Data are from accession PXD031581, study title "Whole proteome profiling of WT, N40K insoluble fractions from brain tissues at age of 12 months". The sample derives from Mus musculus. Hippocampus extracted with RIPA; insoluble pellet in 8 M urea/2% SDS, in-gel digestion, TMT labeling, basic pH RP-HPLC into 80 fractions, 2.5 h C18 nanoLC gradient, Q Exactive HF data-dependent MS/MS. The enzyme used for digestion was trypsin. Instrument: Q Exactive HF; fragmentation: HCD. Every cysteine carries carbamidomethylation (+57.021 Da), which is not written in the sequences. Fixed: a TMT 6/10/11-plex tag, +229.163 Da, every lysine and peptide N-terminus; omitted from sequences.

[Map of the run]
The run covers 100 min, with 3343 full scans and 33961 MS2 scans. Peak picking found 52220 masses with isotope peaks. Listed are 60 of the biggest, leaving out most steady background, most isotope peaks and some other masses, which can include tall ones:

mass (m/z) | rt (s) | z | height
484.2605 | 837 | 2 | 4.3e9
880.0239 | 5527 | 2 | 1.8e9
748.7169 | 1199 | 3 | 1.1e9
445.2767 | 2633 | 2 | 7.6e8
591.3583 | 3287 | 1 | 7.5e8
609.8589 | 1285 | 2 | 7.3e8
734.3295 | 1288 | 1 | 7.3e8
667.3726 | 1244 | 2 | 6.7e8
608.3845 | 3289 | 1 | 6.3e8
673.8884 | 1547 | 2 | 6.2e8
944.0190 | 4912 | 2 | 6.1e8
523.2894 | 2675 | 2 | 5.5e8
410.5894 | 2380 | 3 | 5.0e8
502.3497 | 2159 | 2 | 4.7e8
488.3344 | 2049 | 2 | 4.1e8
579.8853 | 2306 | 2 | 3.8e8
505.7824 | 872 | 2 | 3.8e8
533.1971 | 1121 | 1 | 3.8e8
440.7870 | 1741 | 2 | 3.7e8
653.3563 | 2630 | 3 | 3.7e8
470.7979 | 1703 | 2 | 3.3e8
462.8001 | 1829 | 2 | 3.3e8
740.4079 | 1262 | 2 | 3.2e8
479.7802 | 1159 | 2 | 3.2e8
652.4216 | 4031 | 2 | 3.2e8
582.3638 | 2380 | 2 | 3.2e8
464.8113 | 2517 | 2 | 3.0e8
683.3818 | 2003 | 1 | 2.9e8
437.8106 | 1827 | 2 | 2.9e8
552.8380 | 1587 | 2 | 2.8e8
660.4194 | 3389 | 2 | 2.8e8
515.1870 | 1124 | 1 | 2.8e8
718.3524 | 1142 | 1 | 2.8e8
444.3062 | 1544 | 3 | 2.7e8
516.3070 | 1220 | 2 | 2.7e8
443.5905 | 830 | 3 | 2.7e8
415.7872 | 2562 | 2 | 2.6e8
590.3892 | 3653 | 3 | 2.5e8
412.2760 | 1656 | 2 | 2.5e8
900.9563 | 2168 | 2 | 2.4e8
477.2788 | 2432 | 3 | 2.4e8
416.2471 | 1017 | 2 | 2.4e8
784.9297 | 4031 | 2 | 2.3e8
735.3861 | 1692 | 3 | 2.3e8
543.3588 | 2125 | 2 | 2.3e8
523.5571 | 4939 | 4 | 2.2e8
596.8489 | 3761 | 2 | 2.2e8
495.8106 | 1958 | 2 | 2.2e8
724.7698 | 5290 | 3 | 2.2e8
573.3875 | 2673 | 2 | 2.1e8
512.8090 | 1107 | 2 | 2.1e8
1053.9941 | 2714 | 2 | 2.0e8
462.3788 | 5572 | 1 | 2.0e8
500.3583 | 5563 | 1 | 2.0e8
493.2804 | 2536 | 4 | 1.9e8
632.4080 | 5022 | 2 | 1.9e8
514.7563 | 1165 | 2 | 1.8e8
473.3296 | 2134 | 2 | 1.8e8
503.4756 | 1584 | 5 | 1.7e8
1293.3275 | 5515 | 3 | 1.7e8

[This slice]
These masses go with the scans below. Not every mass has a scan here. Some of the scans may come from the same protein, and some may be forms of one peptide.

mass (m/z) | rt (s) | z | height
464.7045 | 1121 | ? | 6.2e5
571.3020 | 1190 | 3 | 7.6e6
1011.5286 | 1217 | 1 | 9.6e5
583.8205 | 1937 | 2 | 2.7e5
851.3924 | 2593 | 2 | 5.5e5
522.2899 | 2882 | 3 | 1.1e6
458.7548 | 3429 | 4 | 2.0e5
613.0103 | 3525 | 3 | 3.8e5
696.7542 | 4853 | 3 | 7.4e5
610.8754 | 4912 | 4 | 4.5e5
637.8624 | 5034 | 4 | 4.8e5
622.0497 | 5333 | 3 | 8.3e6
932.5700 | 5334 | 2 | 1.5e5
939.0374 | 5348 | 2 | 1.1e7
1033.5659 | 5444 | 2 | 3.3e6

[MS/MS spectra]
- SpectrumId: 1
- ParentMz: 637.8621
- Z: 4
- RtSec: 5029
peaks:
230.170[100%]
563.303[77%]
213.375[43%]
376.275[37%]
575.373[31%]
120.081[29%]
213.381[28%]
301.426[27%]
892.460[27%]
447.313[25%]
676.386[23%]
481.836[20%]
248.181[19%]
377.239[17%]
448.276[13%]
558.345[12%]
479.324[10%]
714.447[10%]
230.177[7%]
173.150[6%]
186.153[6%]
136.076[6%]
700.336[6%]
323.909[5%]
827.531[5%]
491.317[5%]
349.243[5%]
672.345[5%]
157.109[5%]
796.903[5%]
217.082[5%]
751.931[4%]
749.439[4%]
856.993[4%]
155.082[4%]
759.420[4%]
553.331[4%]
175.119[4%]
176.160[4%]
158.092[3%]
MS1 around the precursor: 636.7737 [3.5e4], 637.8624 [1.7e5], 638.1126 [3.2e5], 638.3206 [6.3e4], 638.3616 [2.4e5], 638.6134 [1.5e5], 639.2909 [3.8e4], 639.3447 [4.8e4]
Assignment: FADLTDAASRNAELLRQAK
Conf.: 0.99
From: Glial fibrillary acidic protein (Gfap, P03995)
Explained peaks: 376.275 (y1), 447.313 (y2), 575.373 (y3), 479.324 (y6^2), 377.239 (b1), 448.276 (b2), 563.303 (b3), 676.386 (b4), 892.460 (b6), 558.345 (y3-17), 827.531 (y5-17), 749.439 (y11-17^2), 759.420 (b5-18), 349.243 (a1), 217.082 (TD internal), 120.081 (imm. F), 230.170 (cleaved tag)

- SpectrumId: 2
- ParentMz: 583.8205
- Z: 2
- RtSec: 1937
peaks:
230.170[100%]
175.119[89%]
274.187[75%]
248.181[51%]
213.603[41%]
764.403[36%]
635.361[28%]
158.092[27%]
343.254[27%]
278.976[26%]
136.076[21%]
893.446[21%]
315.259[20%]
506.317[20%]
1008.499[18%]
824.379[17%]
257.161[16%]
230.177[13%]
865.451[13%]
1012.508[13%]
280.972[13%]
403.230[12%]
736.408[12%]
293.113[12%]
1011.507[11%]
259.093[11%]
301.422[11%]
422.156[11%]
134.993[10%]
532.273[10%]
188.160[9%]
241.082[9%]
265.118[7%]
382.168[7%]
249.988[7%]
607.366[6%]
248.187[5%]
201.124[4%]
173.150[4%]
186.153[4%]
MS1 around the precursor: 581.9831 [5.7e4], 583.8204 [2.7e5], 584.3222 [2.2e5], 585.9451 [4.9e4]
Assignment: IYEEEVR
Conf.: 0.90
From: Glial fibrillary acidic protein (Gfap, P03995)
Explained peaks: 175.119 (y1), 274.187 (y2), 403.230 (y3), 532.273 (y4), 824.379 (y6), 343.254 (b1), 506.317 (b2), 635.361 (b3), 764.403 (b4), 893.446 (b5), 158.092 (y1-17), 257.161 (y2-17), 315.259 (a1), 607.366 (a3), 736.408 (a4), 865.451 (a5), 241.082 (EE-18 internal), 259.093 (EE internal), 265.118 (YE-28 internal), 293.113 (YE internal), 422.156 (YEE internal), 136.076 (imm. Y), 230.170 (cleaved tag)

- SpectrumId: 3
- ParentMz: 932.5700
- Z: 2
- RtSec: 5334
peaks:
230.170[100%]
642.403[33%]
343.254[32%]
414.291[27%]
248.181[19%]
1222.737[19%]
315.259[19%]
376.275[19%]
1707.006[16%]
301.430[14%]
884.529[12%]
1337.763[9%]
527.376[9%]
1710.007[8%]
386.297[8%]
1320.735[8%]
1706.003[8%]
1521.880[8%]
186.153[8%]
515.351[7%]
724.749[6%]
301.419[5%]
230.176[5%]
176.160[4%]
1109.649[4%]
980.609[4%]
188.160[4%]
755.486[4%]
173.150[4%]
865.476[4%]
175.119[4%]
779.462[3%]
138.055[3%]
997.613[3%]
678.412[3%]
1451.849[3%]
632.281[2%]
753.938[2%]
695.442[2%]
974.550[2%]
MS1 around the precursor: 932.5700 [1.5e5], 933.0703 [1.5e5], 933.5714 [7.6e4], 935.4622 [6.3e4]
Assignment: LALDIEIATYRK
Conf.: 0.99
From: Glial fibrillary acidic protein (Gfap, P03995) (or a close relative)
Explained peaks: 376.275 (y1), 695.442 (y3), 980.609 (y6), 1109.649 (y7), 1222.737 (y8), 1337.763 (y9), 1521.880 (y11), 343.254 (b1), 414.291 (b2), 527.376 (b3), 642.403 (b4), 755.486 (b5), 884.529 (b6), 997.613 (b7), 515.351 (y2-17), 678.412 (y3-17), 779.462 (y4-17), 1320.735 (y9-17), 315.259 (a1), 386.297 (a2), 230.170 (cleaved tag)

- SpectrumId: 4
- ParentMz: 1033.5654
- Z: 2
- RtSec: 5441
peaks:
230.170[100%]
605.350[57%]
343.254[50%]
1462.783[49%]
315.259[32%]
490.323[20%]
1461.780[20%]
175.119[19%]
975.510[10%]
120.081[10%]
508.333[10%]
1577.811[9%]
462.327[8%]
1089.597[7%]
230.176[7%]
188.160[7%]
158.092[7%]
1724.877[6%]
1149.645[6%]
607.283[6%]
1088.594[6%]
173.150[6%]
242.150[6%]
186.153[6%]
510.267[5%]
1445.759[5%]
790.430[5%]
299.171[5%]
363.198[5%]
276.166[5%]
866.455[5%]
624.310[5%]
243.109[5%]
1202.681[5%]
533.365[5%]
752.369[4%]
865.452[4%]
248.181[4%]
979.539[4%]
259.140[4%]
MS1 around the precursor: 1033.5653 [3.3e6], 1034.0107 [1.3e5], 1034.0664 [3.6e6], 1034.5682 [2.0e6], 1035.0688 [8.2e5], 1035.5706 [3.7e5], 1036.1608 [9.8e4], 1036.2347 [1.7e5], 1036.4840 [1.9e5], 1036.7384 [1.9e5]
Assignment: LFN(+0.98)GQQGIIIQNFSTR
Conf.: 0.99
From: Neuronal growth regulator 1 (Negr1, Q80Z24)
Explained peaks: 175.119 (y1), 276.166 (y2), 363.198 (y3), 510.267 (y4), 624.310 (y5), 752.369 (y6), 865.452 (y7), 1461.780 (y13), 343.254 (b1), 490.323 (b2), 605.350 (b3), 790.430 (b5), 975.510 (b7), 1088.594 (b8), 158.092 (y1-17), 259.140 (y2-17), 607.283 (y5-17), 315.259 (a1), 462.327 (a2), 242.150 (IQ internal), 243.109 (QN internal), 299.171 (QGI internal), 120.081 (imm. F), 230.170 (cleaved tag), 866.455 (y7+i), 1089.597 (b8+i)

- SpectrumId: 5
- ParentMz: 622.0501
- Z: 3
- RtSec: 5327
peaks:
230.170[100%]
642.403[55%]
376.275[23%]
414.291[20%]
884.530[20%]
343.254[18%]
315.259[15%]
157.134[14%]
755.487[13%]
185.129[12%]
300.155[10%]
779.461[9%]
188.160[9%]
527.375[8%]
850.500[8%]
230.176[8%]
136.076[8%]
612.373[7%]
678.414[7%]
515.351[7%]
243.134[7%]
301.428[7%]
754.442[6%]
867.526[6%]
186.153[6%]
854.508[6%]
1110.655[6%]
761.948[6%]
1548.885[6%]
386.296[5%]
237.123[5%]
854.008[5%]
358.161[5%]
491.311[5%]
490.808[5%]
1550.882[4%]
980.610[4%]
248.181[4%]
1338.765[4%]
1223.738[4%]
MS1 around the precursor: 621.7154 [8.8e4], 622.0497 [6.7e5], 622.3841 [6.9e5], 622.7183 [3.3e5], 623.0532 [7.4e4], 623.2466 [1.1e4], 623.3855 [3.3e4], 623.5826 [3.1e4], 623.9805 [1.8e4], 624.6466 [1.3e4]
Same neutral mass as scan 3, in a different charge state and at about the same time. Shared peaks include that scan's b1, b2, b3, b4, b5, b6, y1 and y6.
Assignment: LALDIEIATYRK
Conf.: 0.99
From: Glial fibrillary acidic protein (Gfap, P03995) (or a close relative)
Explained peaks: 376.275 (y1), 867.526 (y5), 980.610 (y6), 490.808 (y6^2), 343.254 (b1), 414.291 (b2), 527.375 (b3), 642.403 (b4), 755.487 (b5), 884.530 (b6), 515.351 (y2-17), 678.414 (y3-17), 779.461 (y4-17), 850.500 (y5-17), 315.259 (a1), 386.296 (a2), 157.134 (AL-28 internal), 185.129 (AL internal), 243.134 (IE internal), 300.155 (ALD internal), 358.161 (DIE internal), 136.076 (imm. Y), 230.170 (cleaved tag), 491.311 (y6^2+i)

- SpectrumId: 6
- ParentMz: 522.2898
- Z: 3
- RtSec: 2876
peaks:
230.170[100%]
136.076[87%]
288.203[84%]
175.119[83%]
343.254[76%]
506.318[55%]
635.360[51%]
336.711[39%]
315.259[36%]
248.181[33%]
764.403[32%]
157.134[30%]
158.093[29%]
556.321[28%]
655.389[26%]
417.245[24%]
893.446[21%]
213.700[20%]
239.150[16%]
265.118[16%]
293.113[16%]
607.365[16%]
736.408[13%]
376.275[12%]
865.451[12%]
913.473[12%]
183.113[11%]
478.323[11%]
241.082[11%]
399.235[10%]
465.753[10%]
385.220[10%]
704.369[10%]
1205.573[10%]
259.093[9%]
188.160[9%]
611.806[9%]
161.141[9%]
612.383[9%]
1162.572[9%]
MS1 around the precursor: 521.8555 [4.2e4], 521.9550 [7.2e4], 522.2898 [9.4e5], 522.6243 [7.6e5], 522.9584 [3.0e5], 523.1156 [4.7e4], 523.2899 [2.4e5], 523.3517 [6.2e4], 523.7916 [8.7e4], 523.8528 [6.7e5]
Against scan 2, this peptide measures about 398.22 Da heavier. Recurring here: scan 2's b1, b2, b3, b4, b5 and y1.
Assignment: IYEEEVRELR
Conf.: 0.99
From: Glial fibrillary acidic protein (Gfap, P03995)
Explained peaks: 175.119 (y1), 288.203 (y2), 417.245 (y3), 336.711 (y5^2), 465.753 (y7^2), 611.806 (y9^2), 343.254 (b1), 506.318 (b2), 635.360 (b3), 764.403 (b4), 893.446 (b5), 158.093 (y1-17), 399.235 (y3-18), 556.321 (y4-17), 655.389 (y5-17), 913.473 (y7-17), 1205.573 (y9-17), 315.259 (a1), 478.323 (a2), 607.365 (a3), 736.408 (a4), 865.451 (a5), 241.082 (EE-18 internal), 259.093 (EE internal), 265.118 (YE-28 internal), 293.113 (YE internal), 385.220 (EVR internal), 136.076 (imm. Y), 230.170 (cleaved tag)

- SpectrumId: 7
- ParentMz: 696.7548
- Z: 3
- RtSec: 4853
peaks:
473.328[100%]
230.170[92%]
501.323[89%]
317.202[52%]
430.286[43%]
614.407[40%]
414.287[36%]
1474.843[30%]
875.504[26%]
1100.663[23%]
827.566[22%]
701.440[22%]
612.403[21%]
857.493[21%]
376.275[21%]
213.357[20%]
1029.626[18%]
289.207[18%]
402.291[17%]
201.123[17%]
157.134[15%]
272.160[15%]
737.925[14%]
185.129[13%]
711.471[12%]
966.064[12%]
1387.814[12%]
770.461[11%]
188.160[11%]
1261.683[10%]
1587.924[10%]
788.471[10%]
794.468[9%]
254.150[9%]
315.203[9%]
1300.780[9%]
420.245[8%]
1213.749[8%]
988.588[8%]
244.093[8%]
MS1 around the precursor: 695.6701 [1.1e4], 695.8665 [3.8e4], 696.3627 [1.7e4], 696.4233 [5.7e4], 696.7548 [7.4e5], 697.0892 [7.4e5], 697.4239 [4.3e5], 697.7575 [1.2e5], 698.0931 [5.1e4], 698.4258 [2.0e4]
Assignment: SLAISSSLASDVVRPK
Conf.: 0.99
From: Muscular LMNA-interacting protein (Mlip, Q5FW52)
Explained peaks: 376.275 (y1), 473.328 (y2), 827.566 (y5), 414.287 (y5^2), 1029.626 (y7), 1100.663 (y8), 1213.749 (y9), 1300.780 (y10), 1387.814 (y11), 1474.843 (y12), 737.925 (y12^2), 1587.924 (y13), 794.468 (y13^2), 317.202 (b1), 430.286 (b2), 501.323 (b3), 614.407 (b4), 701.440 (b5), 788.471 (b6), 875.504 (b7), 988.588 (b8), 1261.683 (b11), 612.403 (y3-17), 711.471 (y4-17), 770.461 (b6-18), 857.493 (b7-18), 289.207 (a1), 402.291 (a2), 157.134 (LA-28 internal), 185.129 (LA internal), 201.123 (IS internal), 254.150 (AIS-18 internal), 272.160 (AIS internal), 230.170 (cleaved tag)

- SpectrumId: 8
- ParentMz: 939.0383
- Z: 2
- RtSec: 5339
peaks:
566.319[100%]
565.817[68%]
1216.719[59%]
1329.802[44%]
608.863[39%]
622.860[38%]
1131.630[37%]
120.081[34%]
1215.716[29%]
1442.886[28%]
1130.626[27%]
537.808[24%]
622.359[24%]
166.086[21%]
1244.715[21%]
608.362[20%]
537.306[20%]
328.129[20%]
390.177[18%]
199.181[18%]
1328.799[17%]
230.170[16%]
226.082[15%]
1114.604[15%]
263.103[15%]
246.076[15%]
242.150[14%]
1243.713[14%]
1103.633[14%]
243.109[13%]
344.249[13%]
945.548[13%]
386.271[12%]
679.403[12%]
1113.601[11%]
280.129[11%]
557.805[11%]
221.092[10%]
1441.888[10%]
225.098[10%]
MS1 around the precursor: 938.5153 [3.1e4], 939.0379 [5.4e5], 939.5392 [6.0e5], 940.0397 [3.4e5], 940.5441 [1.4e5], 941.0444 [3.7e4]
Assignment: RLFNGQQGIIIQNF
Conf.: 0.99
From: Neuronal growth regulator 1 (Negr1, Q80Z24)
Explained peaks: 166.086 (y1), 280.129 (y2), 386.271 (b1), 945.548 (b6), 537.306 (b7^2), 1130.626 (b8), 565.817 (b8^2), 1243.713 (b9), 622.359 (b9^2), 263.103 (y2-17), 390.177 (y3-18), 1113.601 (b8-17), 1215.716 (a9), 120.081 (imm. F), 230.170 (cleaved tag), 537.808 (b7^2+i), 1114.604 (b8-17+i), 1131.630 (b8+i), 1244.715 (b9+i)

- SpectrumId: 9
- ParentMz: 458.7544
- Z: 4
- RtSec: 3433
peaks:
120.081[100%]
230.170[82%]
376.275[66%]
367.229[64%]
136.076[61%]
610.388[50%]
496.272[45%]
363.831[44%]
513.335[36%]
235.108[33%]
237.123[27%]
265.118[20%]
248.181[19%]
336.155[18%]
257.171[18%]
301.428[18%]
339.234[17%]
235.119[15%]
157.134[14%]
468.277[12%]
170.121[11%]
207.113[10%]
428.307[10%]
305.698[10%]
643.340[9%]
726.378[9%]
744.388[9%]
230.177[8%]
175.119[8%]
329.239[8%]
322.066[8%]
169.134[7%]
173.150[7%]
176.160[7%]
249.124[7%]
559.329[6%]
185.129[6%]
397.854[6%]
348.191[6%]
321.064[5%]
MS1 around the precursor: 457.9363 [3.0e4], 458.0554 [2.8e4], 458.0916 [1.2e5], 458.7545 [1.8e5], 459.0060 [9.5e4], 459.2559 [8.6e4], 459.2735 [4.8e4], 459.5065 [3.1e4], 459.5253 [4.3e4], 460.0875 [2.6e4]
Assignment: HEFTYALMPHK
Conf.: 0.99
From: Alpha-mannosidase 2C1 (Man2c1, Q91W89)
Explained peaks: 376.275 (y1), 513.335 (y2), 257.171 (y2^2), 610.388 (y3), 305.698 (y3^2), 367.229 (b1), 496.272 (b2), 643.340 (b3), 744.388 (b4), 726.378 (b4-18), 339.234 (a1), 468.277 (a2), 157.134 (AL-28 internal), 185.129 (AL internal), 207.113 (YA-28 internal), 235.108 (YA internal), 235.119 (PH internal), 237.123 (TY-28 internal), 249.124 (FT internal), 265.118 (TY internal), 336.155 (TYA internal), 348.191 (YAL internal), 120.081 (imm. F), 136.076 (imm. Y), 230.170 (cleaved tag)

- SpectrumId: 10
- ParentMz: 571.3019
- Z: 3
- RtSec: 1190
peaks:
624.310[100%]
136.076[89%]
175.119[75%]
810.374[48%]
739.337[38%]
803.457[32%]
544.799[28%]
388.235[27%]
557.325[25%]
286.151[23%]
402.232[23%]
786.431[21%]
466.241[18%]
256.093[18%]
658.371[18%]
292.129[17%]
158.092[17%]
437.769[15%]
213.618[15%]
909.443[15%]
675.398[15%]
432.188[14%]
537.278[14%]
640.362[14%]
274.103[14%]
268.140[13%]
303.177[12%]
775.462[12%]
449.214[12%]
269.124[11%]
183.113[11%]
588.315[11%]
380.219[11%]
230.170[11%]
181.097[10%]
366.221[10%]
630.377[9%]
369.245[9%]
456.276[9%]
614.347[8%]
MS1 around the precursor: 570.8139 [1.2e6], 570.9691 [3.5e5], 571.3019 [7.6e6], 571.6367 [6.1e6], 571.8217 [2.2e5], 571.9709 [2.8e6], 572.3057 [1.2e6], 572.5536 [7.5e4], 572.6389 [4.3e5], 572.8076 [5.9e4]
Assignment: RSTTQVADSAYQR
Conf.: 0.99
From: Exocyst complex component 4 (Exoc4, O35382)
Explained peaks: 175.119 (y1), 303.177 (y2), 466.241 (y3), 537.278 (y4), 624.310 (y5), 739.337 (y6), 810.374 (y7), 909.443 (y8), 675.398 (b4), 803.457 (b5), 402.232 (b5^2), 544.799 (b8^2), 588.315 (b9^2), 158.092 (y1-17), 286.151 (y2-17), 449.214 (y3-17), 456.276 (b2-17), 557.325 (b3-17), 658.371 (b4-17), 786.431 (b5-17), 775.462 (a5), 256.093 (ADS-18 internal), 274.103 (ADS internal), 292.129 (YQ internal), 136.076 (imm. Y), 230.170 (cleaved tag)

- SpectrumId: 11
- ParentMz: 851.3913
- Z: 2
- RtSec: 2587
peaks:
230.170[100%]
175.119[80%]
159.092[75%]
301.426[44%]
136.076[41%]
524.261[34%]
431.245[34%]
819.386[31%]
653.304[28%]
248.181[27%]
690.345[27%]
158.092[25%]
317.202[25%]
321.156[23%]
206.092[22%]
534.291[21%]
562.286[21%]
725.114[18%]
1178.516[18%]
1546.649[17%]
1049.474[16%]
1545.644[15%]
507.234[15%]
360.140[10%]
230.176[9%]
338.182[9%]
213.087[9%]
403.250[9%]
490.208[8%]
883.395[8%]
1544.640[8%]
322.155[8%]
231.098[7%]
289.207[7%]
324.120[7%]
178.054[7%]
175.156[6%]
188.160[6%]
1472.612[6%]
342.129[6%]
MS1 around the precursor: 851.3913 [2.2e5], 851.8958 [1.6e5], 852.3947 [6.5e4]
Assignment: SNMQETEEWYR
Conf.: 0.99
From: Glial fibrillary acidic protein (Gfap, P03995)
Explained peaks: 175.119 (y1), 338.182 (y2), 524.261 (y3), 653.304 (y4), 883.395 (y6), 317.202 (b1), 431.245 (b2), 562.286 (b3), 690.345 (b4), 819.386 (b5), 1049.474 (b7), 1178.516 (b8), 158.092 (y1-17), 321.156 (y2-17), 507.234 (y3-17), 289.207 (a1), 403.250 (a2), 534.291 (a3), 213.087 (ET-18 internal), 231.098 (ET internal), 342.129 (ETE-18 internal), 360.140 (ETE internal), 136.076 (imm. Y), 159.092 (imm. W), 230.170 (cleaved tag)

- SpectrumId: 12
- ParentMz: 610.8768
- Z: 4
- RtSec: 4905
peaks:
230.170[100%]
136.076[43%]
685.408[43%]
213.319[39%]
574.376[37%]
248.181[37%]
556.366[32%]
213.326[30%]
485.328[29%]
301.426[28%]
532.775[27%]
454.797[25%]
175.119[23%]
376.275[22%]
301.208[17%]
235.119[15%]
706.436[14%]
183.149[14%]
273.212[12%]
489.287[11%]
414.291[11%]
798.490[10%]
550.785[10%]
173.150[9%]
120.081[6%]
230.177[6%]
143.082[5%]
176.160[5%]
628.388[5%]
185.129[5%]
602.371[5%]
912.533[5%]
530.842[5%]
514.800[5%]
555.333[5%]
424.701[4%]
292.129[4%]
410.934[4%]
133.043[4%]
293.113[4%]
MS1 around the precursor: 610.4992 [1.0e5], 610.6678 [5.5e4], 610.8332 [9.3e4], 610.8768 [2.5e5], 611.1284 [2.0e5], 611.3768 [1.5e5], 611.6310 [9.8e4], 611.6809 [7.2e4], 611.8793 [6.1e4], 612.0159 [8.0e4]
Assignment: ALAAELNQLRAKEPTK
Conf.: 0.99
From: Glial fibrillary acidic protein (Gfap, P03995)
Explained peaks: 376.275 (y1), 574.376 (y3), 530.842 (y5^2), 301.208 (b1), 414.291 (b2), 485.328 (b3), 556.366 (b4), 685.408 (b5), 798.490 (b6), 912.533 (b7), 273.212 (a1), 230.170 (cleaved tag)

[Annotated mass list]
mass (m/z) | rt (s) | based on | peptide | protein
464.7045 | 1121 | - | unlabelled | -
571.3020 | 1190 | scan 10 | RSTTQVADSAYQR | Exoc4
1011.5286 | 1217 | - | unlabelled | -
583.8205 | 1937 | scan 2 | IYEEEVR | Gfap
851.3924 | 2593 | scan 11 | SNMQETEEWYR | Gfap
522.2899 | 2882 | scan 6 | IYEEEVRELR | Gfap
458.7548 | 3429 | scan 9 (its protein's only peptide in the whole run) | HEFTYALMPHK | Man2c1 (rests on one peptide)
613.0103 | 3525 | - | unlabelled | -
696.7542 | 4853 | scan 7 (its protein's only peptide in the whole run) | SLAISSSLASDVVRPK | Mlip (rests on one peptide)
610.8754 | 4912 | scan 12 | ALAAELNQLRAKEPTK | Gfap
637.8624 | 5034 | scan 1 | FADLTDAASRNAELLRQAK | Gfap
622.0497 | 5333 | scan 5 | LALDIEIATYRK | Gfap (or a close relative)
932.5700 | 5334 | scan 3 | LALDIEIATYRK | Gfap (or a close relative)
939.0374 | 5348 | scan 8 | RLFNGQQGIIIQNF | Negr1
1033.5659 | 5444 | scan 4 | LFN(+0.98)GQQGIIIQNFSTR | Negr1

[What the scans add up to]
- Scans 1, 2, 3, 5, 6, 11 and 12: 6 peptides of Glial fibrillary acidic protein (Gfap, P03995). These scans cover residues 93-108, 200-209, 245-255, 258-276 and 354-365 of its 430 residues. 1 of the peptides could also come from a close relative.
- Scans 4 and 8: 2 peptides of Neuronal growth regulator 1 (Negr1, Q80Z24). These scans cover residues 257-273 of its 348 residues.